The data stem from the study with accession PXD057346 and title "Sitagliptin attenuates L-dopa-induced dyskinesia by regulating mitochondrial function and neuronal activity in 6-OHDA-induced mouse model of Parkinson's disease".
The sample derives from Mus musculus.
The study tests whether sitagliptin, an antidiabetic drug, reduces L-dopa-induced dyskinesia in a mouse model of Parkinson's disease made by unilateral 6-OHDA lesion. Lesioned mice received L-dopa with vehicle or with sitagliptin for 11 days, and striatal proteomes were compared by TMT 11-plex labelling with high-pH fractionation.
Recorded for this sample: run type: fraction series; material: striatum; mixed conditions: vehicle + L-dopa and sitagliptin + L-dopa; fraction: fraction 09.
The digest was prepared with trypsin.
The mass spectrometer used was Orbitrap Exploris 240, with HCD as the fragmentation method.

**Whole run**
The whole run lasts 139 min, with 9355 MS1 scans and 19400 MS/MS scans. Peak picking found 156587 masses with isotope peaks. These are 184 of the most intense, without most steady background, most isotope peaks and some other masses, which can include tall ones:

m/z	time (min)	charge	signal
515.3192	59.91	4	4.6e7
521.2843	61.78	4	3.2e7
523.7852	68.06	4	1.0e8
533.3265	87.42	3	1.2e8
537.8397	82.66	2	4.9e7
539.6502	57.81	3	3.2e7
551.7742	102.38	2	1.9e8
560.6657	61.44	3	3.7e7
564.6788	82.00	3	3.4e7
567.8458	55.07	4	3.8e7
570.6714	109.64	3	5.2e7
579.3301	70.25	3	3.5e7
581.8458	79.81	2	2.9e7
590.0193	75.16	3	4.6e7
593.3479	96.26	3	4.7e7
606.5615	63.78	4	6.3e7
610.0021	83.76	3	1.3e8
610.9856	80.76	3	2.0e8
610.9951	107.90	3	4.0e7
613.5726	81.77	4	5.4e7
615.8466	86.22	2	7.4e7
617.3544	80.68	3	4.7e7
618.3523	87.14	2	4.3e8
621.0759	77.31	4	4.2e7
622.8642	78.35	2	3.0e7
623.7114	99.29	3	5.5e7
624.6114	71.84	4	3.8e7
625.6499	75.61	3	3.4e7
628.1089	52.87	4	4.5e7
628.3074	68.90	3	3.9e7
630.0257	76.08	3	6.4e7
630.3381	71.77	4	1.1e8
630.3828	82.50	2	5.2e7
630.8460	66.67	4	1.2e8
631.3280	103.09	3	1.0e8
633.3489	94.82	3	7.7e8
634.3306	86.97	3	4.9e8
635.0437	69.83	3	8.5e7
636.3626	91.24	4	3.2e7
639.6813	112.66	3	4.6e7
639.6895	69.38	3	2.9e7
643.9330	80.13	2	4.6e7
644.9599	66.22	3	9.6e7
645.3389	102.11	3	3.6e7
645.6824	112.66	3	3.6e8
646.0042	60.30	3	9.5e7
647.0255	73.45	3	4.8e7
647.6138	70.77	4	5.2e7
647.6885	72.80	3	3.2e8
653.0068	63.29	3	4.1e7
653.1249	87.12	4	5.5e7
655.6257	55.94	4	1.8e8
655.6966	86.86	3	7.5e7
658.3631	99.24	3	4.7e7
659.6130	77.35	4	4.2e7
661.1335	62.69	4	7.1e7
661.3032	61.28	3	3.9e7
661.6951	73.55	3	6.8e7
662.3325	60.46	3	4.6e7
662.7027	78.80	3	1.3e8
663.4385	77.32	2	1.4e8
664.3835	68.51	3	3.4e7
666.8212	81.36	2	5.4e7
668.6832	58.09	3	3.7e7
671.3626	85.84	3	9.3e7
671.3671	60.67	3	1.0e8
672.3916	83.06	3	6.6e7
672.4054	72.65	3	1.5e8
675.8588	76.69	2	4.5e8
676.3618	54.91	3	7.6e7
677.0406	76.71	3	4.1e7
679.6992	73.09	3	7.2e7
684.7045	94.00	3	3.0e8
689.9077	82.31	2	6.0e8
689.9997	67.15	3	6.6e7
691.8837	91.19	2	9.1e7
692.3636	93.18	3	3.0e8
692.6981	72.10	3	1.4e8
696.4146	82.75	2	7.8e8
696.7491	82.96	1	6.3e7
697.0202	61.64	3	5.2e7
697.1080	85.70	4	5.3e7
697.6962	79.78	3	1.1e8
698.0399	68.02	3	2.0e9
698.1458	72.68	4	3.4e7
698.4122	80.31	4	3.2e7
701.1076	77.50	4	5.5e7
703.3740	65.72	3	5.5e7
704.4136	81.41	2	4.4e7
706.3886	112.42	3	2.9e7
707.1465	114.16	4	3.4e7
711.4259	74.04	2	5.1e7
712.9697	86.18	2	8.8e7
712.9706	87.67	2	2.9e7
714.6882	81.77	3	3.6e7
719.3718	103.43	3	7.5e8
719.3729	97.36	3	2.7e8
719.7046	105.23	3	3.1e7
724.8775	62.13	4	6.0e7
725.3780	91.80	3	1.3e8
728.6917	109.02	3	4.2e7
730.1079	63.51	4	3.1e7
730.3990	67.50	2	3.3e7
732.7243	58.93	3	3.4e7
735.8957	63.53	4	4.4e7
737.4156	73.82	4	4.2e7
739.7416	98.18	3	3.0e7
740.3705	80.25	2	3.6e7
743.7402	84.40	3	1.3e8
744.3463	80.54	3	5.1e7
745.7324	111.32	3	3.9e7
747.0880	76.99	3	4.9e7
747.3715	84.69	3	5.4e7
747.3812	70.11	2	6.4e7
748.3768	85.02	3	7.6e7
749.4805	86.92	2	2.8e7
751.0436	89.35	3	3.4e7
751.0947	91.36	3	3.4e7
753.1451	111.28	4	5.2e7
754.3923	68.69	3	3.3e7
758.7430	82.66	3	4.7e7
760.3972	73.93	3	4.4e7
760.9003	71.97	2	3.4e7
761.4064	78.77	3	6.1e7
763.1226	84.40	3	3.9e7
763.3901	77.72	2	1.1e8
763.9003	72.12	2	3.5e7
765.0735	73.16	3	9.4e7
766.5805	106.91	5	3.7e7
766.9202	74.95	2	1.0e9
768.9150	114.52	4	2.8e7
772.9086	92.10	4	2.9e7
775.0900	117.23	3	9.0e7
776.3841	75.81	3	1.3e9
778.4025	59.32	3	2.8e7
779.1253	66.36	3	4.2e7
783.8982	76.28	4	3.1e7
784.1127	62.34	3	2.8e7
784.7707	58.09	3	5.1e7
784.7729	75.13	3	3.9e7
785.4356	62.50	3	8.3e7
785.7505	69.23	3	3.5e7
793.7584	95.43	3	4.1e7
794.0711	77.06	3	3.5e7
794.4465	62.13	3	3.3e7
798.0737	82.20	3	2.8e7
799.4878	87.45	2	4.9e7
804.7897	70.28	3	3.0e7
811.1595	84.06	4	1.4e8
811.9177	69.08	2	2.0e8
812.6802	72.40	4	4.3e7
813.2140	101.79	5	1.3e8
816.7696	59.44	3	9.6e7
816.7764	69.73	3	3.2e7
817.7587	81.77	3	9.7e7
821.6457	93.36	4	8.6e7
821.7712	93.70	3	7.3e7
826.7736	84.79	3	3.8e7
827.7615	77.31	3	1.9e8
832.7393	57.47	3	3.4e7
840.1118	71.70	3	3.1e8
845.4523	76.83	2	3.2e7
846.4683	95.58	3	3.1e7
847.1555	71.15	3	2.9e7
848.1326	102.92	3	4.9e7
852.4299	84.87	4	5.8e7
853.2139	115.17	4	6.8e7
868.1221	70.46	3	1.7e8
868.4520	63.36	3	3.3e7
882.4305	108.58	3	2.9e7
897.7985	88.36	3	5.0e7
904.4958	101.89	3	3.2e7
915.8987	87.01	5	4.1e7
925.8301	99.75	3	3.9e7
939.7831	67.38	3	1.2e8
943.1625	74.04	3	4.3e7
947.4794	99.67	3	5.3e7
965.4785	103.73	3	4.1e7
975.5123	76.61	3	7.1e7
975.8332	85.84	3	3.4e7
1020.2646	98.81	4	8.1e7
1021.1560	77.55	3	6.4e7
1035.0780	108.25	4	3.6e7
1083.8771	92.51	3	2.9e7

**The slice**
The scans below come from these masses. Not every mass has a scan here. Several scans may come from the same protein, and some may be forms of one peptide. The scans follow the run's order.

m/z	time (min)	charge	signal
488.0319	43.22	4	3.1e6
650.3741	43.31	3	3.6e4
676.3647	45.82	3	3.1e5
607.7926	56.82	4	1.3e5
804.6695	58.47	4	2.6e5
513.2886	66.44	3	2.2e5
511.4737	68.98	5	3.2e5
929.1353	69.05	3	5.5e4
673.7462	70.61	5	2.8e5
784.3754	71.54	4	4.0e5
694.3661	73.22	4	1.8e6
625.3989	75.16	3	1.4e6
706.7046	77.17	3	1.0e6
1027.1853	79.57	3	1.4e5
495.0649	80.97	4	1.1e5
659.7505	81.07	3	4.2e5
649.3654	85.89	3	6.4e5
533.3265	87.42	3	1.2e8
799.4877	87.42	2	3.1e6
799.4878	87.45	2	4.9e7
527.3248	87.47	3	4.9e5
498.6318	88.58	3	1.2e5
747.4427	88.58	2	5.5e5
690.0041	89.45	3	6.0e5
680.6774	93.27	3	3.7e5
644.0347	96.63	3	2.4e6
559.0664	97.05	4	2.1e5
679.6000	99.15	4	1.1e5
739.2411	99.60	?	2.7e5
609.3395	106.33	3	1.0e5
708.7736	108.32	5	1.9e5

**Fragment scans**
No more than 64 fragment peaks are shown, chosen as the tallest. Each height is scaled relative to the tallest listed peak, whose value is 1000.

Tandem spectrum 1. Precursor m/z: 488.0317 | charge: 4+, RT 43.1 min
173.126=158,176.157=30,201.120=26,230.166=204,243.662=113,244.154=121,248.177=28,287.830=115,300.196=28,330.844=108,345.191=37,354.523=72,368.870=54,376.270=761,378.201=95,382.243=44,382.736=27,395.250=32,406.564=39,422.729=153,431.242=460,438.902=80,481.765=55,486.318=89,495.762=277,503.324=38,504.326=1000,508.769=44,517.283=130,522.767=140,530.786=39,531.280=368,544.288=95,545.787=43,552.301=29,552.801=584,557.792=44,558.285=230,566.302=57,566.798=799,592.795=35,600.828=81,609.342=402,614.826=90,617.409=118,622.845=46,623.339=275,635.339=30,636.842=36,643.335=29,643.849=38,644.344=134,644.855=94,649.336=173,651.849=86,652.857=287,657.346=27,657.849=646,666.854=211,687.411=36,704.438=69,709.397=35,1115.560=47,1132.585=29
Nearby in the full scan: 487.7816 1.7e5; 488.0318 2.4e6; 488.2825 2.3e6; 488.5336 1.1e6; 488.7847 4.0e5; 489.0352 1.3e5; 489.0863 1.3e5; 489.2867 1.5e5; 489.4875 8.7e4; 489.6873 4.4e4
Peaks accounted for: 173.126: int. LS-CO, 201.120: int. LS, 230.166: intact tag, 244.154: y2-NH3++, 287.830: b5+++, 300.196: b3++, 330.844: b6+++, 354.523: b7+++, 376.270: y1+, 378.201: b8+++, 422.729: b5-NH3++, 431.242: b5++, 486.318: y2-H2O+, 495.762: b6++, 504.326: y2+, 522.767: b7-NH3++, 531.280: b7++, 557.792: b8-H2O++, 558.285: b8-NH3++, 566.798: b8++, 614.826: b9-NH3++, 617.409: y3+, 623.339: b9++, 657.849: b10-H2O++, 666.854: b10++, 687.411: y4-NH3+, 704.438: y4+, 1115.560: b8-NH3+, 1132.585: b8+
Likeliest peptide: [TMT6plex]-GRRFDEAALSIQK[TMT6plex] [99%]
Protein: Gamma-soluble NSF attachment protein (Napg, Q9CWZ7)

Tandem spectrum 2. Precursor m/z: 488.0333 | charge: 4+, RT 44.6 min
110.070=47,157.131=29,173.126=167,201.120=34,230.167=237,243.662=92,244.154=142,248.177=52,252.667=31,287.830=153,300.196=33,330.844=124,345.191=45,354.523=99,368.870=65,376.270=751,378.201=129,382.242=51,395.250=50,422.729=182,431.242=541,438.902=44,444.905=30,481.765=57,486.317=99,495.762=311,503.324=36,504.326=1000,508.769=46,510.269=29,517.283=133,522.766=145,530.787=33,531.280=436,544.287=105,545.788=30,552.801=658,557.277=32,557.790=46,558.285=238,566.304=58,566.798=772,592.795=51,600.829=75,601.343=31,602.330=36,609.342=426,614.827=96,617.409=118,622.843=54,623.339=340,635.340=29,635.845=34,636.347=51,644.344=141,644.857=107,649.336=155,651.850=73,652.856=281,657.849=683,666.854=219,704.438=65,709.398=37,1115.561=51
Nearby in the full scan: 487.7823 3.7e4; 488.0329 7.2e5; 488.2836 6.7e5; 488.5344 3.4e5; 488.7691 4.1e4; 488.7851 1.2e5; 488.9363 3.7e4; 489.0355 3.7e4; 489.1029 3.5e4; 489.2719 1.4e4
Same precursor as scan 1, but 2 min later. The peaks in common include that scan's b8++, b8+++, b9++, b10++, y1+, y2+, y3+ and y4+.
Peaks accounted for: 173.126: int. LS-CO, 201.120: int. LS, 230.167: intact tag, 244.154: y2-NH3++, 252.667: y2++, 287.830: b5+++, 300.196: b3++, 330.844: b6+++, 354.523: b7+++, 376.270: y1+, 378.201: b8+++, 422.729: b5-NH3++, 431.242: b5++, 444.905: b10+++, 486.317: y2-H2O+, 495.762: b6++, 504.326: y2+, 522.766: b7-NH3++, 531.280: b7++, 557.790: b8-H2O++, 558.285: b8-NH3++, 566.798: b8++, 602.330: y9++, 614.827: b9-NH3++, 617.409: y3+, 623.339: b9++, 657.849: b10-H2O++, 666.854: b10++, 704.438: y4+, 1115.561: b8-NH3+
Likeliest peptide: [TMT6plex]-GRRFDEAALSIQK[TMT6plex] [99%]
Protein: Gamma-soluble NSF attachment protein (Napg, Q9CWZ7)

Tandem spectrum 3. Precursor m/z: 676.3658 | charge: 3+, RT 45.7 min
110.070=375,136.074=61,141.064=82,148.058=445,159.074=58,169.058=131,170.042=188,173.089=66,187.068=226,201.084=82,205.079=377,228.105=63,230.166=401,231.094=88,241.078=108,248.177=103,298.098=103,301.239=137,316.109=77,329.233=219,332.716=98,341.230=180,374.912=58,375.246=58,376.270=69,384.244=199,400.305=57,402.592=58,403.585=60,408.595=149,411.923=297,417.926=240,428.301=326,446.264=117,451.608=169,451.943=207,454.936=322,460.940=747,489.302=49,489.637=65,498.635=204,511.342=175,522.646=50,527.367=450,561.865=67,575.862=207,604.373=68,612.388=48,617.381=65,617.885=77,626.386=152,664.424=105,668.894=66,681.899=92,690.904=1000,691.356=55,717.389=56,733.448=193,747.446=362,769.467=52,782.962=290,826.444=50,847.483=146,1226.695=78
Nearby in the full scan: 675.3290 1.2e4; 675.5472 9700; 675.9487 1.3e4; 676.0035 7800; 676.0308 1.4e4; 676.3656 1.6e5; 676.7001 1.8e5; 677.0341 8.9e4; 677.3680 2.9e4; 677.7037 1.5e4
Peaks accounted for: 110.070: imm. H, 148.058: y1+, 173.089: int. AE-CO, 187.068: y2-H2O+, 201.084: int. AE, 205.079: y2+, 230.166: intact tag, 231.094: int. ET, 301.239: a1+, 316.109: y3-H2O+, 329.233: b1+, 332.716: b4++, 400.305: a2+, 428.301: b2+, 511.342: b5++, 527.367: b3+, 575.862: b6++, 617.381: b7-H2O++, 617.885: b7-H2O++ M+1, 626.386: b7++, 664.424: b4+, 681.899: b8-H2O++, 690.904: b8++, 717.389: int. K[TMT6plex]ETE, 747.446: b9++, 782.962: b10++, 847.483: b11++
Likeliest peptide: [TMT6plex]-VVVHK[TMT6plex]ETELAEEGE [99%]
Protein: Band 4.1-like protein 2 (Epb41l2, O70318)

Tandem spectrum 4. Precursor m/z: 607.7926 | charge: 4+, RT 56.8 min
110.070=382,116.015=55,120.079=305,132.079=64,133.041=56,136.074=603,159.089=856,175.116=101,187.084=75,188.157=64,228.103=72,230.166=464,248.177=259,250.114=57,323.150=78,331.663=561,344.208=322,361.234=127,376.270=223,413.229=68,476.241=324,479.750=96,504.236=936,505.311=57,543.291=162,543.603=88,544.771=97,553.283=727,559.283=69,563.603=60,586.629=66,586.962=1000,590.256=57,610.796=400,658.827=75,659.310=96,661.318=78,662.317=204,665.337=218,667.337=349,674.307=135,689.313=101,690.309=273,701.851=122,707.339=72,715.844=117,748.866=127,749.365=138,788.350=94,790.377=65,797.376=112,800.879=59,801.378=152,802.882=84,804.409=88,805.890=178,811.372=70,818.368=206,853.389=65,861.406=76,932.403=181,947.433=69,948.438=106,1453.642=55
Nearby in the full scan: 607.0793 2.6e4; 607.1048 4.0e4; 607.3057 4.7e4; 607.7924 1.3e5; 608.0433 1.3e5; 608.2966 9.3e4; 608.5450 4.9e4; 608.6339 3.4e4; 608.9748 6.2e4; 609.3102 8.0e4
Peaks accounted for: 110.070: imm. H, 120.079: imm. F, 133.041: imm. C(cam), 136.074: imm. Y, 159.089: imm. W, 230.166: intact tag, 344.208: b1+, 376.270: y1+, 476.241: a2+, 479.750: y5++, 504.236: b2+, 505.311: y2+, 544.771: y6-NH3++, 553.283: y6++, 610.796: y7++, 658.827: y8-NH3++, 662.317: a3+, 665.337: y3+, 667.337: y8++, 690.309: b3+, 748.866: y9++, 749.365: y9++ M+1, 790.377: a4+, 797.376: y10-NH3++, 804.409: y4-NH3+, 805.890: y10++, 818.368: b4+, 861.406: y11-NH3++, 932.403: b5+
Likeliest peptide: [TMT6plex]-NC[Carbamidomethyl]WQNYLDFHRC[Carbamidomethyl]EK[TMT6plex] [99%]
Protein: Cytochrome c oxidase subunit 6B1 (Cox6b1, P56391)

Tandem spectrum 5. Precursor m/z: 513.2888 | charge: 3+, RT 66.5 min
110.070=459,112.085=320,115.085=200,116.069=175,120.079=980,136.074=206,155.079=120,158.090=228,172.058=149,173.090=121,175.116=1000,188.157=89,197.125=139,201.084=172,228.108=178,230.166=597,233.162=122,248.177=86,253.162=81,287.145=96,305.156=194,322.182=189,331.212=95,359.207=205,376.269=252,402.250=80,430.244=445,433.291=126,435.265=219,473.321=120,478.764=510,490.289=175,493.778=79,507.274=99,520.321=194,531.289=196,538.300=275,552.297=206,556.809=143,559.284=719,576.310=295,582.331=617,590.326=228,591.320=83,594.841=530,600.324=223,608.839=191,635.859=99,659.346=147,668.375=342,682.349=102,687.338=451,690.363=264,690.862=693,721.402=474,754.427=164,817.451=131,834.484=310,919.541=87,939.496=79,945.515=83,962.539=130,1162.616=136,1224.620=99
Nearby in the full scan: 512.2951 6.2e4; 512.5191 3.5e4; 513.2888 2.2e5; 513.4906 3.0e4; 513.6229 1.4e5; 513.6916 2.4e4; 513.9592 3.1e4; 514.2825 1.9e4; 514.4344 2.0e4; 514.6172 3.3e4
Peaks accounted for: 112.085: imm. R-NH3, 120.079: imm. F, 158.090: y1-NH3+, 173.090: int. AE-CO, 175.116: y1+, 201.084: int. AE, 230.166: intact tag, 305.156: y2-NH3+, 322.182: y2+, 331.212: a1+, 359.207: b1+, 402.250: a2+, 430.244: b2+, 435.265: y3+, 478.764: b6++, 490.289: y7++, 531.289: a3+, 552.297: b7++, 559.284: b3+, 582.331: y4+, 590.326: y9++, 600.324: b8-NH3++, 608.839: b8++, 659.346: a4+, 687.338: b4+, 721.402: y5-NH3+, 834.484: y6-NH3+, 939.496: b6-NH3+, 962.539: y7-NH3+, 1162.616: y9-NH3+
Likeliest peptide: [TMT6plex]-EAEQLRFLFR [99%]
Protein: Exocyst complex component 3 (Exoc3, Q6KAR6)

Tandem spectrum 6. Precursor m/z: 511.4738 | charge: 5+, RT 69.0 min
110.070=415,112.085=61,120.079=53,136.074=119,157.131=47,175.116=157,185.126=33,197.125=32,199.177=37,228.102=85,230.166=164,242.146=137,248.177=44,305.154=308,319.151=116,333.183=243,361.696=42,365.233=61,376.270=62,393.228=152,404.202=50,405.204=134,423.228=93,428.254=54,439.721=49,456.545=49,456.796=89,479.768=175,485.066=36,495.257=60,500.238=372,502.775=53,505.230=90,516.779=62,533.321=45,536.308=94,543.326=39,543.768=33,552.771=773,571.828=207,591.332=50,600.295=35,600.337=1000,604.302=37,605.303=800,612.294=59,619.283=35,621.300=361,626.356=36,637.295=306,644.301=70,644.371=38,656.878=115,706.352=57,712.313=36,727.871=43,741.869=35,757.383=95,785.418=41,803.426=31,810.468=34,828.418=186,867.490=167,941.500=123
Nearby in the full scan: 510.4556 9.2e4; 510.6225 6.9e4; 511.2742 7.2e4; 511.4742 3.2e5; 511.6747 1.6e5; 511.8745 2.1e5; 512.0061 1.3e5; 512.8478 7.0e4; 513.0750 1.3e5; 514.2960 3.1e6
Peaks accounted for: 110.070: imm. H, 112.085: imm. R-NH3, 136.074: imm. Y, 157.131: int. AL-CO, 175.116: y1+, 185.126: int. AL, 230.166: intact tag, 242.146: int. IGA, 333.183: y3+, 365.233: a1+, 393.228: b1+, 423.228: y8++, 479.768: y9++, 495.257: b6++, 500.238: int. DIRD, 505.230: y5+, 536.308: y10++, 543.768: b7-H2O++, 552.771: b7++, 571.828: y11++, 591.332: y12-H2O++, 600.337: y12++, 605.303: b3+, 612.294: b8-H2O++, 621.300: b8++, 644.301: y6-NH3+, 656.878: y13++, 706.352: b10++, 712.313: int. PDIRDD, 741.869: b11++, 757.383: y7-NH3+, 828.418: y8-NH3+, 941.500: y9-NH3+
Likeliest peptide: [TMT6plex]-YPDIRDDHIGALLALRGDASR [99%]
Protein: Exocyst complex component 3 (Exoc3, Q6KAR6)

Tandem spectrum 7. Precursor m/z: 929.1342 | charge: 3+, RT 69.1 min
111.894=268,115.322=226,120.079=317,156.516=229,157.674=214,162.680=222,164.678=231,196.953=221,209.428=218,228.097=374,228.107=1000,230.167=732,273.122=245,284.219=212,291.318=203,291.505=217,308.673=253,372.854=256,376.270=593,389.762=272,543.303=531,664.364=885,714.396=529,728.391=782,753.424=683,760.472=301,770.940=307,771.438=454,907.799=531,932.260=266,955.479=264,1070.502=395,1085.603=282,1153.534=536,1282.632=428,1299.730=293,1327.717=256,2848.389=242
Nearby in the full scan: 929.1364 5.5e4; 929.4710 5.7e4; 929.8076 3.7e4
Peaks accounted for: 120.079: imm. F, 230.167: intact tag, 376.270: y1+, 543.303: b8++, 664.364: b10++, 728.391: b11++, 753.424: y4+, 771.438: b5-NH3+, 907.799: prec-CH4SO+++, 955.479: y6+, 1070.502: y7+, 1085.603: b8+, 1153.534: y8-CH4SO+, 1299.730: a10+, 1327.717: b10+
Likeliest peptide: [TMT6plex]-TTTRVPAELEQIM[Oxidation]DSDTFEK[TMT6plex] [90%]
Protein: CAAX prenyl protease 1 homolog (Zmpste24, Q80W54)

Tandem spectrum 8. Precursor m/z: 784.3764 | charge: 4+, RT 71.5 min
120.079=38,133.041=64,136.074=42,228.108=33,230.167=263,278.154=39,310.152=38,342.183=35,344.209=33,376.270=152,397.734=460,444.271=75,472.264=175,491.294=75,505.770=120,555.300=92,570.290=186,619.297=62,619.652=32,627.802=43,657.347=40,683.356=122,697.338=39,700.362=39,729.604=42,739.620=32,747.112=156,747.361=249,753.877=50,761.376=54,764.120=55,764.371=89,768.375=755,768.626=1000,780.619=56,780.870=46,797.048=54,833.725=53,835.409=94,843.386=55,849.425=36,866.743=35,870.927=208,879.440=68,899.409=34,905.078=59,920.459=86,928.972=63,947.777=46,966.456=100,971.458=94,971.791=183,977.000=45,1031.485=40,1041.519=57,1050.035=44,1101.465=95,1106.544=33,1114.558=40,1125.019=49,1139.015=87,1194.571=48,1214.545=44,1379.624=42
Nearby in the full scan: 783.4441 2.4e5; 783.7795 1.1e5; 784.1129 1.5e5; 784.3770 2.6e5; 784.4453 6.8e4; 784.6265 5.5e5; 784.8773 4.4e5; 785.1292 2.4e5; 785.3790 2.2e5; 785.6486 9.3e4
Peaks accounted for: 120.079: imm. F, 133.041: imm. C(cam), 136.074: imm. Y, 230.167: intact tag, 344.209: b2+, 376.270: y1+, 397.734: y4++, 444.271: a3+, 472.264: b3+, 491.294: y2+, 505.770: y6++, 555.300: b4-CH4SO+, 570.290: y7++, 619.297: b4+, 619.652: y13+++, 627.802: y8++, 657.347: y14+++, 683.356: b5-CH4SO+, 697.338: y9-NH3++, 700.362: y15+++, 747.361: b5+, 753.877: y10-NH3++, 768.375: prec-CH4SO++++, 768.626: prec-CH4SO++++ M+1, 835.409: y11-NH3++, 843.386: b6-CH4SO+, 870.927: y12-NH3++, 879.440: y12++, 920.459: y13-NH3++, 928.972: y13++, 977.000: y14-NH3++, 1041.519: y15-NH3++, 1050.035: y15++, 1101.465: b8-CH4SO+, 1114.558: y16++, 1194.571: y17++, 1214.545: b9-CH4SO+
Likeliest peptide: [TMT6plex]-GGQM[Oxidation]QC[Carbamidomethyl]EELVAYLRDESEFRDK[TMT6plex] [99%]
Protein: Integrin alpha-V (Itgav, P43406)

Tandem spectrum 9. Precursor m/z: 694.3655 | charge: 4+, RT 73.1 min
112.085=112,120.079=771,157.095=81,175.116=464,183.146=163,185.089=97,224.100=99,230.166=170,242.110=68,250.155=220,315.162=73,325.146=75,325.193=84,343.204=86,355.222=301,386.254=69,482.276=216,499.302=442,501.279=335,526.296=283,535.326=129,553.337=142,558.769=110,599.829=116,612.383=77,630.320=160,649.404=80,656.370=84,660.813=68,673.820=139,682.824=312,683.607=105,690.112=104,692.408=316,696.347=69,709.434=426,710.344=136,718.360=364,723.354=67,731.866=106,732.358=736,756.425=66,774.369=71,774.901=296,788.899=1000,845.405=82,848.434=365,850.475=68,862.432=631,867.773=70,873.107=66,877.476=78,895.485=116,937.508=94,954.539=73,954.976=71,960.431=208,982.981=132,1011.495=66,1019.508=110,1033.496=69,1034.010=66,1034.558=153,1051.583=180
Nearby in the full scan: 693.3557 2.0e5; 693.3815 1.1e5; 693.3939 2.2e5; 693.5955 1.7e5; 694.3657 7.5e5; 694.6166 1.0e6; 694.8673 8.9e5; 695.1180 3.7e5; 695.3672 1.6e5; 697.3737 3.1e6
Peaks accounted for: 112.085: imm. R-NH3, 120.079: imm. F, 157.095: int. PS-CO, 175.116: y1+, 185.089: int. PS, 224.100: int. PSG-H2O, 230.166: intact tag, 242.110: int. PSG, 250.155: y4++, 325.193: int. PAR, 355.222: y6++, 386.254: b2+, 482.276: y4-NH3+, 499.302: y4+, 501.279: b3+, 526.296: y10++, 535.326: int. PLPAR, 558.769: b9++, 599.829: y11++, 612.383: y5+, 630.320: b4+, 656.370: y12++, 673.820: b11-H2O++, 682.824: b11++, 690.112: prec-NH3++++, 692.408: y6-NH3+, 709.434: y6+, 723.354: b12-H2O++, 732.358: b12++, 756.425: y14++, 774.369: b6+, 788.899: b13++, 845.405: b7+, 850.475: y8-NH3+, 862.432: b14++, 937.508: y9-NH3+, 954.539: y9+, 960.431: b8+, 982.981: b17++, 1034.558: y10-NH3+, 1051.583: y10+
Likeliest peptide: [TMT6plex]-GVDESGADRFTVLFPSGTPLPARR [99%]
Protein: Heat shock 70 kDa protein 14 (Hspa14, Q99M31)

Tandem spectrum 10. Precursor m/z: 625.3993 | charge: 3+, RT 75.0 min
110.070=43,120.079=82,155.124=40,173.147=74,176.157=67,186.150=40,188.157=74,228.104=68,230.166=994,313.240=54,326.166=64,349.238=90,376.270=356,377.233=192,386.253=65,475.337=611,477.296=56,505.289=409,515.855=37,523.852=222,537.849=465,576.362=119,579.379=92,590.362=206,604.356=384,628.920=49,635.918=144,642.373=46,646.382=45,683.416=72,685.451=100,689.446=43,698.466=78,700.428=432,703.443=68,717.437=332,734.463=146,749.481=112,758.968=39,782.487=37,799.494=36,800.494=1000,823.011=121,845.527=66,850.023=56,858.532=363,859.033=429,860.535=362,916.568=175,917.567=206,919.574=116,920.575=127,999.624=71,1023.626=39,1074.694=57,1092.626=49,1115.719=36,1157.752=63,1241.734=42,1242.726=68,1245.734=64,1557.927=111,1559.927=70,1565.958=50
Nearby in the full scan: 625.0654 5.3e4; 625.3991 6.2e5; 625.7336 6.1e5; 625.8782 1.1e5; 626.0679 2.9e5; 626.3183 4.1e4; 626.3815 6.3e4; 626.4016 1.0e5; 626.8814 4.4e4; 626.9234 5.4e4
Peaks accounted for: 120.079: imm. F, 230.166: intact tag, 326.166: int. PLD, 349.238: a1+, 376.270: y1+, 377.233: b1+, 475.337: y2+, 477.296: a2+, 505.289: b2+, 537.849: b5++, 576.362: a3+, 579.379: y6++, 590.362: y3+, 604.356: b3+, 635.918: y7++, 683.416: int. K[TMT6plex]PLD, 685.451: y8++, 689.446: a4+, 698.466: int. QVLK[TMT6plex], 700.428: b8++, 703.443: y4+, 717.437: b4+, 749.481: y9++, 782.487: y5-H2O+, 800.494: y5+, 1074.694: b5+, 1157.752: y6+
Likeliest peptide: [TMT6plex]-FQVLK[TMT6plex]PLDVK[TMT6plex] [99%]
Protein: Trafficking protein particle complex subunit 13 (Trappc13, Q3TIR1)

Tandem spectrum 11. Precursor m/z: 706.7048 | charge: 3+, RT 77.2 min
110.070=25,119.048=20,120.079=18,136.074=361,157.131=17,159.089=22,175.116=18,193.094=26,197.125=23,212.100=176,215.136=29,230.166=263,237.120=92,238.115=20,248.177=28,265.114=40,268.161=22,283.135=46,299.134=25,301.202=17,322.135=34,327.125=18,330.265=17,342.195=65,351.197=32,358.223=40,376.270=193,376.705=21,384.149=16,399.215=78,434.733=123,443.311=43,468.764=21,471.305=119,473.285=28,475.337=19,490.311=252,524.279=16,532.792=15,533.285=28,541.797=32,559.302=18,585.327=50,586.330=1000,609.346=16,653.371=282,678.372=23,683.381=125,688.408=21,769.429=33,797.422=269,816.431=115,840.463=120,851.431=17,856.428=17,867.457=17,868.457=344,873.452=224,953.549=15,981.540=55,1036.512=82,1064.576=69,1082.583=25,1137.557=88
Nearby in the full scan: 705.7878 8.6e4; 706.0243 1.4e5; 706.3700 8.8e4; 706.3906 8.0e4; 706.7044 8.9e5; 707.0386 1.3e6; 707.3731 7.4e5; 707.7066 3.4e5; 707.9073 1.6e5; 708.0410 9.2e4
Peaks accounted for: 136.074: imm. Y, 197.125: int. IT-H2O, 212.100: int. PN, 215.136: int. IT, 230.166: intact tag, 237.120: int. TY-CO, 265.114: int. TY, 283.135: int. PNA, 301.202: b1+, 322.135: int. TYG, 327.125: int. DPN, 358.223: b2+, 376.270: y1+, 384.149: int. YGY, 443.311: a3+, 471.305: b3+, 473.285: y2-NH3+, 490.311: y2+, 586.330: b4+, 653.371: y3+, 683.381: b5+, 769.429: a6+, 797.422: b6+, 816.431: y4+, 840.463: a7+, 851.431: b7-NH3+, 856.428: y5-NH3+, 868.457: b7+, 873.452: y5+, 953.549: a8+, 981.540: b8+, 1036.512: y6+, 1064.576: b9-H2O+, 1082.583: b9+, 1137.557: y7+
Likeliest peptide: [TMT6plex]-AGIDPNAITYGYYNK[TMT6plex] [99%]
Protein: DENN domain containing 4A (Dennd4a, E9Q8V6)

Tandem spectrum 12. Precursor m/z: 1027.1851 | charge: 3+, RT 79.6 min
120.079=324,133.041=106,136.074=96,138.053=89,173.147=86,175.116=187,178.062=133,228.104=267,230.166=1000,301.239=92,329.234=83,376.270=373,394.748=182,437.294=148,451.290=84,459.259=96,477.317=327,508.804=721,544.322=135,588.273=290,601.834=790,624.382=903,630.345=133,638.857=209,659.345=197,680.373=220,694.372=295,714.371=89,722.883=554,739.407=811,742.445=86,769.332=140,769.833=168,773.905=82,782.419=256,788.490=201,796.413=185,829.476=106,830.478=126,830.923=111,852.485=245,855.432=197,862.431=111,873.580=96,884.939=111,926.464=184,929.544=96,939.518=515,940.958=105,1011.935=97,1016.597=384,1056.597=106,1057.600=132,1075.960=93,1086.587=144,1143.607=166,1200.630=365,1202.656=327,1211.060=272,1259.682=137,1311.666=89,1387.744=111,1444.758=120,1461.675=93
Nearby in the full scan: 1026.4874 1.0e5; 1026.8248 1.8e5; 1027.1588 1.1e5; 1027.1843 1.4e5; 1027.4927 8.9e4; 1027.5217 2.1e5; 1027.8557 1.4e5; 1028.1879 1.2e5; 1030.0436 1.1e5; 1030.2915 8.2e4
Peaks accounted for: 120.079: imm. F, 133.041: imm. C(cam), 230.166: intact tag, 376.270: y1+, 394.748: b3++, 451.290: b4++, 477.317: y2+, 508.804: b5++, 544.322: b6++, 601.834: b7++, 624.382: y3+, 630.345: b8++, 694.372: b9++, 714.371: b10-NH3++, 722.883: b10++, 739.407: y4+, 788.490: b3+, 796.413: b11++, 852.485: y5+, 939.518: y6+, 1016.597: b5+, 1086.587: y7+, 1143.607: y8+, 1200.630: y9+, 1202.656: b7+, 1259.682: b8+, 1311.666: y10-NH3+, 1387.744: b9+, 1444.758: b10+
Likeliest peptide: [TMT6plex]-SK[TMT6plex]NIDADGQGFC[Carbamidomethyl]QGGFSIDFTK[TMT6plex] [99%]
Protein: Integrin alpha-V (Itgav, P43406)

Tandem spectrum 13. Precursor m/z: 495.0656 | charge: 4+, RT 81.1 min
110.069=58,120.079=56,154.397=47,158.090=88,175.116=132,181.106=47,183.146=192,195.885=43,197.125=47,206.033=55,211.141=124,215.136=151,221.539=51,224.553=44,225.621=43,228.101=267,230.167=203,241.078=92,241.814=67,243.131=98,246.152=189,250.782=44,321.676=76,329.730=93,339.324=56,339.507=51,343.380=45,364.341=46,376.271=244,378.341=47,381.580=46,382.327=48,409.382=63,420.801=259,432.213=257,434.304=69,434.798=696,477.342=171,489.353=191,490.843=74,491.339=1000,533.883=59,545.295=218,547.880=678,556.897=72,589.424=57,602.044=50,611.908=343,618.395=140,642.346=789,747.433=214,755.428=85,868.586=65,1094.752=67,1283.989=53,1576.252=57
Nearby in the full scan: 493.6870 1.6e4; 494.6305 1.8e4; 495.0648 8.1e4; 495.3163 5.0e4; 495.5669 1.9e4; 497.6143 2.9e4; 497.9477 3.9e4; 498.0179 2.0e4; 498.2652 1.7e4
Peaks accounted for: 158.090: y1-NH3+, 175.116: y1+, 183.146: int. PL-CO, 211.141: int. PL, 230.167: intact tag, 246.152: y2+, 321.676: y6++, 329.730: b2++, 432.213: y4+, 434.798: b4++, 491.339: b5++, 545.295: y5+, 547.880: b6++, 611.908: b7++, 642.346: y6+, 755.428: y7+, 868.586: b4+, 1094.752: b6+
Likeliest peptide: [TMT6plex]-AK[TMT6plex]PLILQLPIGEAR [99%]
Protein: Ribosome-releasing factor 2, mitochondrial (Gfm2, Q8R2Q4)

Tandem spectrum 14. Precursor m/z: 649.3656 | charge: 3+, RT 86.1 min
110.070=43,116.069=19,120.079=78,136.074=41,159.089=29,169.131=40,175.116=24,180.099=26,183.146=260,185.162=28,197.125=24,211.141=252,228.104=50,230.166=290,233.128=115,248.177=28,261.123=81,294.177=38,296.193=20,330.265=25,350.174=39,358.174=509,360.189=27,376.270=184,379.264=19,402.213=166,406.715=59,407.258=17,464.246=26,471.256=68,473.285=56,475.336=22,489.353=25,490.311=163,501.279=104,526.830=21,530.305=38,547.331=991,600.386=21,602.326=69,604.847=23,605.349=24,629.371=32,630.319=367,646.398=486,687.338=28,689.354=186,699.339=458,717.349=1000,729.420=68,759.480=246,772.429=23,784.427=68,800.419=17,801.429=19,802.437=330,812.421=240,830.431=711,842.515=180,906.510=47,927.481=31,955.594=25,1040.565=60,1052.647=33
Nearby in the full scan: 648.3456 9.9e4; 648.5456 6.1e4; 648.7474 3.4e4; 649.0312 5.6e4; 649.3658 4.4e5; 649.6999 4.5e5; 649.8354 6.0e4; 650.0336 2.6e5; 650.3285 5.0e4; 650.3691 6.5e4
Peaks accounted for: 183.146: int. IP-CO, 211.141: int. IP, 230.166: intact tag, 233.128: int. IM[Oxidation]-CO, 261.123: int. IM[Oxidation], 358.174: int. PIM[Oxidation], 360.189: int. M[Oxidation]LV, 376.270: y1+, 402.213: b2+, 471.256: int. IPIM[Oxidation], 473.285: a3+, 490.311: y2+, 501.279: b3+, 530.305: y3-NH3+, 547.331: y3+, 602.326: a4+, 629.371: y4-NH3+, 630.319: b4+, 646.398: y4+, 689.354: a5+, 699.339: b5-H2O+, 717.349: b5+, 759.480: y5+, 802.437: a6+, 812.421: b6-H2O+, 830.431: b6+, 842.515: y6-CH4SO+, 906.510: y6+, 927.481: b7+, 955.594: y7-CH4SO+, 1040.565: b8+, 1052.647: y8-CH4SO+
Likeliest peptide: [TMT6plex]-GDVESIPIM[Oxidation]LVGNK[TMT6plex] [99%]
Protein: GTP-binding protein Di-Ras2 (Diras2, Q5PR73)

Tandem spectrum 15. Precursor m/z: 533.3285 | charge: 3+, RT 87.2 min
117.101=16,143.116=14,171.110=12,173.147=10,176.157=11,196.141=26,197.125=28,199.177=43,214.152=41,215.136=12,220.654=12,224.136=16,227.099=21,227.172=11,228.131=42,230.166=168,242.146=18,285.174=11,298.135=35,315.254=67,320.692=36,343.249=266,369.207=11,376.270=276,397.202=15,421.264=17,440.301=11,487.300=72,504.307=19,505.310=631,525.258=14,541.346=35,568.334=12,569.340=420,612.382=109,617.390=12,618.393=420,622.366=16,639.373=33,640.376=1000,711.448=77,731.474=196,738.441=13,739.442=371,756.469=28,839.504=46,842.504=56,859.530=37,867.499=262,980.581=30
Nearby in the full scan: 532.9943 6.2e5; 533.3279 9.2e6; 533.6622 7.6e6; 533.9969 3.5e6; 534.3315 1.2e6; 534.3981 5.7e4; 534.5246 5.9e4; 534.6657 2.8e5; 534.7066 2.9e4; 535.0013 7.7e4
Peaks accounted for: 143.116: int. AV-CO, 171.110: int. AV, 199.177: int. LI-CO, 214.152: int. QL-CO, 227.099: int. PE, 227.172: int. LI, 228.131: int. VQ, 230.166: intact tag, 242.146: int. QL, 298.135: int. PEA, 315.254: a1+, 343.249: b1+, 376.270: y1+, 397.202: int. PEAV, 421.264: y5-H2O++, 440.301: b2+, 487.300: y2-H2O+, 505.310: y2+, 525.258: int. PEAVQ, 541.346: a3+, 569.340: b3+, 612.382: a4+, 618.393: y3+, 622.366: b4-H2O+, 640.376: b4+, 711.448: a5+, 731.474: y4+, 739.442: b5+, 839.504: a6+, 842.504: y5-NH3+, 859.530: y5+, 867.499: b6+, 980.581: b7+
Likeliest peptide: [TMT6plex]-LPEAVQLIEK[TMT6plex] [99%]
Protein: Gamma-soluble NSF attachment protein (Napg, Q9CWZ7)

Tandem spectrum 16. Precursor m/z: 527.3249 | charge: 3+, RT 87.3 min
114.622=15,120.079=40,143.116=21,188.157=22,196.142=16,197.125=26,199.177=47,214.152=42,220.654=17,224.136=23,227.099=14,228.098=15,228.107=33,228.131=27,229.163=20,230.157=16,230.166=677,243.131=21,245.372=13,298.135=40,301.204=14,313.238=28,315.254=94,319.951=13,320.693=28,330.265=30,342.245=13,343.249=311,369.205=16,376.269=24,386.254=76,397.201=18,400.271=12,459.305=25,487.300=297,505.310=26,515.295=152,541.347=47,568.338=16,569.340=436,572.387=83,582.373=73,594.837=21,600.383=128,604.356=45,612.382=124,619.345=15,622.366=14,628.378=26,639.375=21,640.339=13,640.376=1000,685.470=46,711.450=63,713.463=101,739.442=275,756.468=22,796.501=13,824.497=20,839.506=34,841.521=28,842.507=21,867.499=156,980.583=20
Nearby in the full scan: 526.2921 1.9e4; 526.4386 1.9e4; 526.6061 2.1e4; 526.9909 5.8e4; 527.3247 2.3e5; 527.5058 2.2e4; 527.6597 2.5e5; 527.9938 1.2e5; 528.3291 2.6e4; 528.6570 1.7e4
Compared with scan 15, this peptide measures about 18.01 Da lighter. Recurring here: that scan's b1+, b3+, b4+, b5+, b6+, b7+ and y1+. Shifted by that mass: that scan's y2+ to 487.300, y3+ to 600.383, y4+ to 713.463, y5+ to 841.521.
Peaks accounted for: 227.099: int. PE, 228.131: int. VQ, 230.166: intact tag, 298.135: int. PEA, 315.254: a1+, 343.249: b1+, 376.269: y1+, 397.201: int. PEAV, 487.300: y2+, 541.347: a3+, 569.340: b3+, 582.373: y3-H2O+, 600.383: y3+, 612.382: a4+, 622.366: b4-H2O+, 640.376: b4+, 711.450: a5+, 713.463: y4+, 739.442: b5+, 824.497: y5-NH3+, 839.506: a6+, 841.521: y5+, 867.499: b6+, 980.583: b7+
Likeliest peptide: [TMT6plex]-LPEAVQLIE[Dehydrated]K[TMT6plex] [85%]
Protein: Gamma-soluble NSF attachment protein (Napg, Q9CWZ7)

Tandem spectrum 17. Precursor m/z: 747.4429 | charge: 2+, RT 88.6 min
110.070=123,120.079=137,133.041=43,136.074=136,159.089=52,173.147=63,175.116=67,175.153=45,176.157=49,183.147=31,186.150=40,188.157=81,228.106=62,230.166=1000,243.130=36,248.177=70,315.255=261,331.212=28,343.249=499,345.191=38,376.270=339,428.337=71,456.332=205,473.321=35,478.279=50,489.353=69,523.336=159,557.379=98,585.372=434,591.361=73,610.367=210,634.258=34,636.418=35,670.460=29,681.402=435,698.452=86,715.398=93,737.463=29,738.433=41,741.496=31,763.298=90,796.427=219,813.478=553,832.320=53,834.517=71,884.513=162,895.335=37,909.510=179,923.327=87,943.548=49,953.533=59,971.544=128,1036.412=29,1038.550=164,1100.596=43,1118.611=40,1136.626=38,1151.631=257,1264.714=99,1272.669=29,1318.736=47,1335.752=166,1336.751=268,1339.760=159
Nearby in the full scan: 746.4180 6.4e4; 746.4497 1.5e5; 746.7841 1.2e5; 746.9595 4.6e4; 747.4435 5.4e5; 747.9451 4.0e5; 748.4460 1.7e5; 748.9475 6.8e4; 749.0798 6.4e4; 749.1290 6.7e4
Peaks accounted for: 120.079: imm. F, 230.166: intact tag, 243.130: int. IE, 315.255: a1+, 343.249: b1+, 376.270: y1+, 428.337: a2+, 456.332: b2+, 523.336: y2+, 557.379: a3+, 585.372: b3+, 610.367: y3+, 670.460: a4+, 681.402: y4+, 698.452: b4+, 738.433: prec-H2O++, 796.427: y5+, 813.478: b5+, 884.513: b6+, 909.510: y6+, 943.548: a7+, 953.533: b7-H2O+, 971.544: b7+, 1038.550: y7+, 1100.596: b8-H2O+, 1118.611: b8+, 1151.631: y8+
Likeliest peptide: [TMT6plex]-LIELDASFK[TMT6plex] [99%]
Protein: DENN domain containing 4A (Dennd4a, E9Q8V6)

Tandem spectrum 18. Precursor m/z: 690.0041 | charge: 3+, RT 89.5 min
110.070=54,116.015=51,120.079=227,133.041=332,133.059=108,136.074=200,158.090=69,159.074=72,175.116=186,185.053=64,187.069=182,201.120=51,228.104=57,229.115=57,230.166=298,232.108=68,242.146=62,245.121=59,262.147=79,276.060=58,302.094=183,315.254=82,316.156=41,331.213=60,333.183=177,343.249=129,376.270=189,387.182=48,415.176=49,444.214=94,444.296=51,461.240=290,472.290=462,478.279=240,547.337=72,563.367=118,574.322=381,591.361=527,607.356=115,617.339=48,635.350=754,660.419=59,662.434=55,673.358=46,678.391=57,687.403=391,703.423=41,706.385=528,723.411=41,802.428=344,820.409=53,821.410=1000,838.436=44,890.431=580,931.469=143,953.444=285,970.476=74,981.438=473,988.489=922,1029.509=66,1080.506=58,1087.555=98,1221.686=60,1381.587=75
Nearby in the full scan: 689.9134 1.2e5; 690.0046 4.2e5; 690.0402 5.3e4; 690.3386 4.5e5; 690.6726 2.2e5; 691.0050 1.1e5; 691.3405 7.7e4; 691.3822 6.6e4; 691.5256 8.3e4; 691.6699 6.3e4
Peaks accounted for: 133.041: imm. C(cam), 136.074: imm. Y, 158.090: y1-NH3+, 159.074: int. AS, 175.116: y1+, 187.069: int. AD, 201.120: int. DL-CO, 229.115: int. DL, 230.166: intact tag, 242.146: int. LQ, 245.121: y2-NH3+, 262.147: y2+, 276.060: int. DC[Carbamidomethyl], 302.094: int. GED, 315.254: a1+, 316.156: y3-NH3+, 333.183: y3+, 343.249: b1+, 415.176: int. GEDL, 444.214: y4-NH3+, 444.296: a2+, 461.240: y4+, 472.290: b2+, 574.322: y5+, 607.356: a3+, 617.339: b3-H2O+, 635.350: b3+, 678.391: a4+, 687.403: y6+, 706.385: b4+, 802.428: y7+, 821.410: b5+, 931.469: y8+, 953.444: a6+, 970.476: y9-H2O+, 981.438: b6+, 988.489: y9+, 1080.506: b7+, 1087.555: y10+, 1381.587: b10+
Likeliest peptide: [TMT6plex]-IEYADC[Carbamidomethyl]VGEDLLQASR [99%]
Protein: Ribosome-releasing factor 2, mitochondrial (Gfm2, Q8R2Q4)

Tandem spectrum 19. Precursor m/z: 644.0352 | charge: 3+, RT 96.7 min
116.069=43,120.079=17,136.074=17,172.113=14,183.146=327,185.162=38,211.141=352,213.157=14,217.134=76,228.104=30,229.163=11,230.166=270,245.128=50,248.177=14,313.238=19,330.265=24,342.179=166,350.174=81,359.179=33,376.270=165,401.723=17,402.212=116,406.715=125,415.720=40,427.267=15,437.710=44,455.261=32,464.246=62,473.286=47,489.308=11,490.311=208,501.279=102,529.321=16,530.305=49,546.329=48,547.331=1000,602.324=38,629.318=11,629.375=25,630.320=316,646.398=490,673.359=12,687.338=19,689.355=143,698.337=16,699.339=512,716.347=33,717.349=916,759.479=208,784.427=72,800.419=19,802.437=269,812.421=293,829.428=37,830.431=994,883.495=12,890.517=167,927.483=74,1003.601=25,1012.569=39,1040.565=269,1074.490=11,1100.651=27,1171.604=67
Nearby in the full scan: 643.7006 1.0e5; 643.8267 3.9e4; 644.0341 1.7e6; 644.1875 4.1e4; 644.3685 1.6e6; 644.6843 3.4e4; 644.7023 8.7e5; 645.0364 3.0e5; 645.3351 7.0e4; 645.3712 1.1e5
Relative to scan 14, this peptide measures about 15.99 Da lighter. Recurring here: scan 14's b6+, b7+, b8+, y1+, y2+, y3+, y4+ and y5+. Shifted by that mass: that scan's y6+ to 890.517.
Peaks accounted for: 183.146: int. IP-CO, 185.162: int. LV-CO, 211.141: int. IP, 213.157: int. LV, 217.134: int. IM-CO, 230.166: intact tag, 245.128: int. IM, 342.179: int. PIM, 376.270: y1+, 402.212: b2+, 455.261: int. IPIM, 473.286: a3+, 490.311: y2+, 501.279: b3+, 529.321: y3-H2O+, 530.305: y3-NH3+, 547.331: y3+, 602.324: a4+, 629.375: y4-NH3+, 630.320: b4+, 646.398: y4+, 689.355: a5+, 699.339: b5-H2O+, 717.349: b5+, 759.479: y5+, 802.437: a6+, 812.421: b6-H2O+, 830.431: b6+, 890.517: y6+, 927.483: b7+, 1003.601: y7+, 1012.569: a8+, 1040.565: b8+, 1100.651: y8+, 1171.604: b9+
Likeliest peptide: [TMT6plex]-GDVESIPIMLVGNK[TMT6plex] [99%]
Protein: GTP-binding protein Di-Ras2 (Diras2, Q5PR73)

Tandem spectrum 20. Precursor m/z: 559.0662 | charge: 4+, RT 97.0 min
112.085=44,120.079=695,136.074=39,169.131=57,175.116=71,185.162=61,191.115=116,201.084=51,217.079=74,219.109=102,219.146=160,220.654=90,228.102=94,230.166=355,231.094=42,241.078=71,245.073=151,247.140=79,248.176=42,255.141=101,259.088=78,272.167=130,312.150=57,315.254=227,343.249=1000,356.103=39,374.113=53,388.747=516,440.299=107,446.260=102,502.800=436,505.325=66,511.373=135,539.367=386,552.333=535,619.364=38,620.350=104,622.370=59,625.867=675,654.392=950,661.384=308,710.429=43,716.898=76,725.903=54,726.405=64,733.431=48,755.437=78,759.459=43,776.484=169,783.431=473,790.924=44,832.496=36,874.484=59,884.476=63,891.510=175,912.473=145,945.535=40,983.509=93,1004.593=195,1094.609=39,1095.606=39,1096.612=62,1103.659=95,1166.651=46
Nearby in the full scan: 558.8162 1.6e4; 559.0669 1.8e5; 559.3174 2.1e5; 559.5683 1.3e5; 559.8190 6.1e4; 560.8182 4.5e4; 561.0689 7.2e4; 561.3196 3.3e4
Peaks accounted for: 112.085: imm. R-NH3, 120.079: imm. F, 175.116: y1+, 191.115: int. AF-CO, 201.084: int. EA, 217.079: int. DE-CO, 219.109: int. AF, 219.146: int. FV-CO, 230.166: intact tag, 231.094: int. EE-CO, 241.078: int. EE-H2O, 245.073: int. DE, 247.140: int. FV, 255.141: y2-NH3+, 259.088: int. EE, 272.167: y2+, 312.150: int. PVD, 315.254: a1+, 343.249: b1+, 356.103: int. DEE-H2O, 374.113: int. DEE, 388.747: y4++, 440.299: b2+, 446.260: y5++, 502.800: y6++, 505.325: int. FK[TMT6plex], 511.373: a3+, 539.367: b3+, 552.333: y7++, 620.350: int. DFK[TMT6plex], 625.867: y8++, 654.392: b4+, 661.384: y9++, 716.898: y10-H2O++, 725.903: y10++, 726.405: y10++ M+1, 733.431: int. IDFK[TMT6plex], 755.437: a5+, 759.459: y4-NH3+, 776.484: y4+, 783.431: b5+, 874.484: y5-NH3+, 884.476: a6+, 891.510: y5+, 912.473: b6+, 983.509: b7+, 1004.593: y6+, 1103.659: y7+
Likeliest peptide: [TMT6plex]-LPVDEEAFVIDFK[TMT6plex]PR [99%]
Protein: Peptidyl-glycine alpha-amidating monooxygenase (Pam, P97467)

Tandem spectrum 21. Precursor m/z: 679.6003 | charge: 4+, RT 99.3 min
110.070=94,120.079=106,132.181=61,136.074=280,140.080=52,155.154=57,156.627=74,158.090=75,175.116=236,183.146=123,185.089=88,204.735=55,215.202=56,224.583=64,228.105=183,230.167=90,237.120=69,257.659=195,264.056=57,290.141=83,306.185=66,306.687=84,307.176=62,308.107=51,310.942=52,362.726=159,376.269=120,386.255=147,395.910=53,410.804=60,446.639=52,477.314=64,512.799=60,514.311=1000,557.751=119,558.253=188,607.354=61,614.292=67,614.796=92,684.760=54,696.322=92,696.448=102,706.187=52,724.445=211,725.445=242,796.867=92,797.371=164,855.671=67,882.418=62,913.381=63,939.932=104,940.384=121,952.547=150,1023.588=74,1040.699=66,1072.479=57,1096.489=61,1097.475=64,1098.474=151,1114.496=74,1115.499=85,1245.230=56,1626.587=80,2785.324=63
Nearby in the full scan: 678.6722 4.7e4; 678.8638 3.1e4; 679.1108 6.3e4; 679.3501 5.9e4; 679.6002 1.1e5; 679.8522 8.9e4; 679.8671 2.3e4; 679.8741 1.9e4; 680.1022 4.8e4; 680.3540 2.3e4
Peaks accounted for: 136.074: imm. Y, 158.090: y1-NH3+, 175.116: y1+, 185.089: int. PS, 230.167: intact tag, 290.141: y2+, 386.255: b2+, 514.311: b3+, 557.751: y9++, 558.253: y4-NH3+, 614.292: y10++, 614.796: y10++ M+1, 696.322: int. PSPEER, 696.448: a5+, 724.445: b5+, 725.445: b5+ M+1, 796.867: y13++, 797.371: y13++ M+1, 913.381: y7-NH3+, 952.547: b7+, 1023.588: b8+, 1096.489: y9-H2O+, 1097.475: y9-NH3+, 1098.474: y9-NH3+ M+1, 1114.496: y9+, 1115.499: y9+ M+1
Likeliest peptide: [TMT6plex]-GVQPLLDAVTTYLPSPEEREDR with an M+1 precursor [35%]
Protein: Ribosome-releasing factor 2, mitochondrial (Gfm2, Q8R2Q4), if the peptide is right

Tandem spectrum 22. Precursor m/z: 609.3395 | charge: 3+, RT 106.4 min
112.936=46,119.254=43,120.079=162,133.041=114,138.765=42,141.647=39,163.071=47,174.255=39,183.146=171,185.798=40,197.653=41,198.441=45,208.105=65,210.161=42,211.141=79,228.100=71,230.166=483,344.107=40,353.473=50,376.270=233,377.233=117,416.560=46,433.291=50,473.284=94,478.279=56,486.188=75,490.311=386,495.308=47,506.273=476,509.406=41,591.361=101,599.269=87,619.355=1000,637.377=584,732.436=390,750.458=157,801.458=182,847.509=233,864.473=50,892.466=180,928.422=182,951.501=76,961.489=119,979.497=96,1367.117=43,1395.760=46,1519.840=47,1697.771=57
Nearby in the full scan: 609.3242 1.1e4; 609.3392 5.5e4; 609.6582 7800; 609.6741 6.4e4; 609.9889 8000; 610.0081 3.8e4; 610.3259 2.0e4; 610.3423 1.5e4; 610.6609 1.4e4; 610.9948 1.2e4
Peaks accounted for: 120.079: imm. F, 133.041: imm. C(cam), 183.146: int. PL-CO, 211.141: int. PL, 230.166: intact tag, 376.270: y1+, 377.233: b1+, 473.284: y2-NH3+, 478.279: a2+, 490.311: y2+, 506.273: b2+, 591.361: a3+, 619.355: b3+, 637.377: y3+, 732.436: b4+, 750.458: y4+, 847.509: y5+, 864.473: a5+, 892.466: b5+, 951.501: a6+, 961.489: b6-H2O+, 979.497: b6+
Likeliest peptide: [TMT6plex]-FELLC[Carbamidomethyl]SPLFNK[TMT6plex] [99%]
Protein: Heat shock 70 kDa protein 14 (Hspa14, Q99M31)

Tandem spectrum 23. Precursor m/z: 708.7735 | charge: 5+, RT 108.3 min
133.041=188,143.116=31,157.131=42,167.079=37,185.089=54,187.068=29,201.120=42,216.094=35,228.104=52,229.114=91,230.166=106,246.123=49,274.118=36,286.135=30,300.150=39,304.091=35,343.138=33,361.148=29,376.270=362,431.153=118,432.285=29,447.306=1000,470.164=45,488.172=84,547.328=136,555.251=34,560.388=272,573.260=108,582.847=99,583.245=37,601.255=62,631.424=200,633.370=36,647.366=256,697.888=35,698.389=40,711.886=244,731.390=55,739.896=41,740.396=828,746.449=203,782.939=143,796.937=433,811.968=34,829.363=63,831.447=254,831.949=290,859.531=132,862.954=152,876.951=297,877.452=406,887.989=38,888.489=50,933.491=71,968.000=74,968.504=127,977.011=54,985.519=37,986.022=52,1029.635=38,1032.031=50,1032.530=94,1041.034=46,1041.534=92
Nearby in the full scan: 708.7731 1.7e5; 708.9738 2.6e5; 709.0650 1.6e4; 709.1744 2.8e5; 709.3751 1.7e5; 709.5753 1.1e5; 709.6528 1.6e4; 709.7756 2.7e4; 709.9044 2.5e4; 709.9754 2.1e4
Peaks accounted for: 133.041: imm. C(cam), 167.079: int. PS-H2O, 185.089: int. PS, 187.068: int. EG, 201.120: int. LS, 216.094: int. SQ, 229.114: int. LD, 230.166: intact tag, 246.123: int. LC[Carbamidomethyl]-CO, 274.118: int. LC[Carbamidomethyl], 286.135: int. DGI, 300.150: int. EGL, 304.091: int. MDG, 343.138: int. C[Carbamidomethyl]LS-H2O, 361.148: int. C[Carbamidomethyl]LS, 376.270: y1+, 431.153: int. PSMD, 432.285: b3++, 447.306: y2+, 488.172: int. PSMDG, 547.328: b5++, 560.388: y3+, 582.847: b6++, 601.255: int. PSMDGI, 631.424: y4+, 647.366: b7++, 711.886: b8++, 731.390: b9-H2O++, 740.396: b9++, 746.449: y5+, 796.937: b10++, 859.531: y6+, 876.951: b11++, 877.452: b11++ M+1, 933.491: b12++, 968.000: b13-H2O++, 968.504: b13-NH3++, 977.011: b13++, 1029.635: y8+, 1032.031: b14-H2O++, 1032.530: b14-NH3++, 1041.034: b14++, 1041.534: b14++ M+1
Likeliest peptide: [TMT6plex]-YLK[TMT6plex]TEAEEGLC[Carbamidomethyl]LSQPSMDGILDAIAK[TMT6plex] [99%]
Protein: Exocyst complex component 3 (Exoc3, Q6KAR6)

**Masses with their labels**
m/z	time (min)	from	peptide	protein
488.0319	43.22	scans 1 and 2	[TMT6plex]-GRRFDEAALSIQK[TMT6plex]	Napg
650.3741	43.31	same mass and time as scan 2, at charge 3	[TMT6plex]-GRRFDEAALSIQK[TMT6plex]	Napg
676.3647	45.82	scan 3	[TMT6plex]-VVVHK[TMT6plex]ETELAEEGE	Epb41l2
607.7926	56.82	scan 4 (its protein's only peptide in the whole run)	[TMT6plex]-NC[Carbamidomethyl]WQNYLDFHRC[Carbamidomethyl]EK[TMT6plex]	Cox6b1 (rests on one peptide)
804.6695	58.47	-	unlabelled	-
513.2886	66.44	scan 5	[TMT6plex]-EAEQLRFLFR	Exoc3
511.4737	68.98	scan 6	[TMT6plex]-YPDIRDDHIGALLALRGDASR	Exoc3
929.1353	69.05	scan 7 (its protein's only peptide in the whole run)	[TMT6plex]-TTTRVPAELEQIM[Oxidation]DSDTFEK[TMT6plex]	Zmpste24 (rests on one peptide)
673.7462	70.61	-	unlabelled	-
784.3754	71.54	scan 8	[TMT6plex]-GGQM[Oxidation]QC[Carbamidomethyl]EELVAYLRDESEFRDK[TMT6plex]	Itgav
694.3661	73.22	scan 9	[TMT6plex]-GVDESGADRFTVLFPSGTPLPARR	Hspa14
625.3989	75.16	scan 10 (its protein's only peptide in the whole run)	[TMT6plex]-FQVLK[TMT6plex]PLDVK[TMT6plex]	Trappc13 (rests on one peptide)
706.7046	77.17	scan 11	[TMT6plex]-AGIDPNAITYGYYNK[TMT6plex]	Dennd4a
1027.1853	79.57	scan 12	[TMT6plex]-SK[TMT6plex]NIDADGQGFC[Carbamidomethyl]QGGFSIDFTK[TMT6plex]	Itgav
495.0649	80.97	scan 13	[TMT6plex]-AK[TMT6plex]PLILQLPIGEAR	Gfm2
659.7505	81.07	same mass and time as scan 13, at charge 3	[TMT6plex]-AK[TMT6plex]PLILQLPIGEAR	Gfm2
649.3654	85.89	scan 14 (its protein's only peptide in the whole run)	[TMT6plex]-GDVESIPIM[Oxidation]LVGNK[TMT6plex]	Diras2 (rests on one peptide)
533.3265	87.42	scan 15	[TMT6plex]-LPEAVQLIEK[TMT6plex]	Napg
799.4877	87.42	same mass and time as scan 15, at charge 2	[TMT6plex]-LPEAVQLIEK[TMT6plex]	Napg
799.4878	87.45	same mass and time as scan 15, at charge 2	[TMT6plex]-LPEAVQLIEK[TMT6plex]	Napg
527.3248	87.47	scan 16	[TMT6plex]-LPEAVQLIE[Dehydrated]K[TMT6plex]	Napg
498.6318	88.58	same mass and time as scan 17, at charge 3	[TMT6plex]-LIELDASFK[TMT6plex]	Dennd4a
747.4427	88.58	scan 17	[TMT6plex]-LIELDASFK[TMT6plex]	Dennd4a
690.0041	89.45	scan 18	[TMT6plex]-IEYADC[Carbamidomethyl]VGEDLLQASR	Gfm2
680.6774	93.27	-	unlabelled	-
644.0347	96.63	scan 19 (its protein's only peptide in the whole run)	[TMT6plex]-GDVESIPIMLVGNK[TMT6plex]	Diras2 (rests on one peptide)
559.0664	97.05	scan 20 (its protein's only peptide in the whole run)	[TMT6plex]-LPVDEEAFVIDFK[TMT6plex]PR	Pam (rests on one peptide)
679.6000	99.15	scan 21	[TMT6plex]-GVQPLLDAVTTYLPSPEEREDR with an M+1 precursor (only a guess)	Gfm2, if the peptide is right
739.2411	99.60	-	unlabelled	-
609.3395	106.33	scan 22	[TMT6plex]-FELLC[Carbamidomethyl]SPLFNK[TMT6plex]	Hspa14
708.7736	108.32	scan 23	[TMT6plex]-YLK[TMT6plex]TEAEEGLC[Carbamidomethyl]LSQPSMDGILDAIAK[TMT6plex]	Exoc3

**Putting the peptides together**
- Scans 1, 2, 15 and 16: 2 peptides of Gamma-soluble NSF attachment protein (Napg, Q9CWZ7). These scans cover residues 91-100 and 167-179 of its 312 residues.
- Scans 5, 6 and 23: 3 peptides of Exocyst complex component 3 (Exoc3, Q6KAR6). These scans cover residues 521-546, 643-652 and 695-715 of its 755 residues.
- Scans 8 and 12: 2 peptides of Integrin alpha-V (Itgav, P43406). These scans cover residues 174-195 and 560-581 of its 1044 residues.
- Scans 9 and 22: 2 peptides of Heat shock 70 kDa protein 14 (Hspa14, Q99M31). These scans cover residues 300-310 and 403-426 of its 509 residues.
- Scans 11 and 17: 2 peptides of DENN domain containing 4A (Dennd4a, E9Q8V6). These scans cover residues 663-671 and 840-854 of its 1869 residues.
- Scans 13 and 18: 2 peptides of Ribosome-releasing factor 2, mitochondrial (Gfm2, Q8R2Q4). These scans cover residues 217-230 and 606-621 of its 779 residues. Scan 21 may belong here too.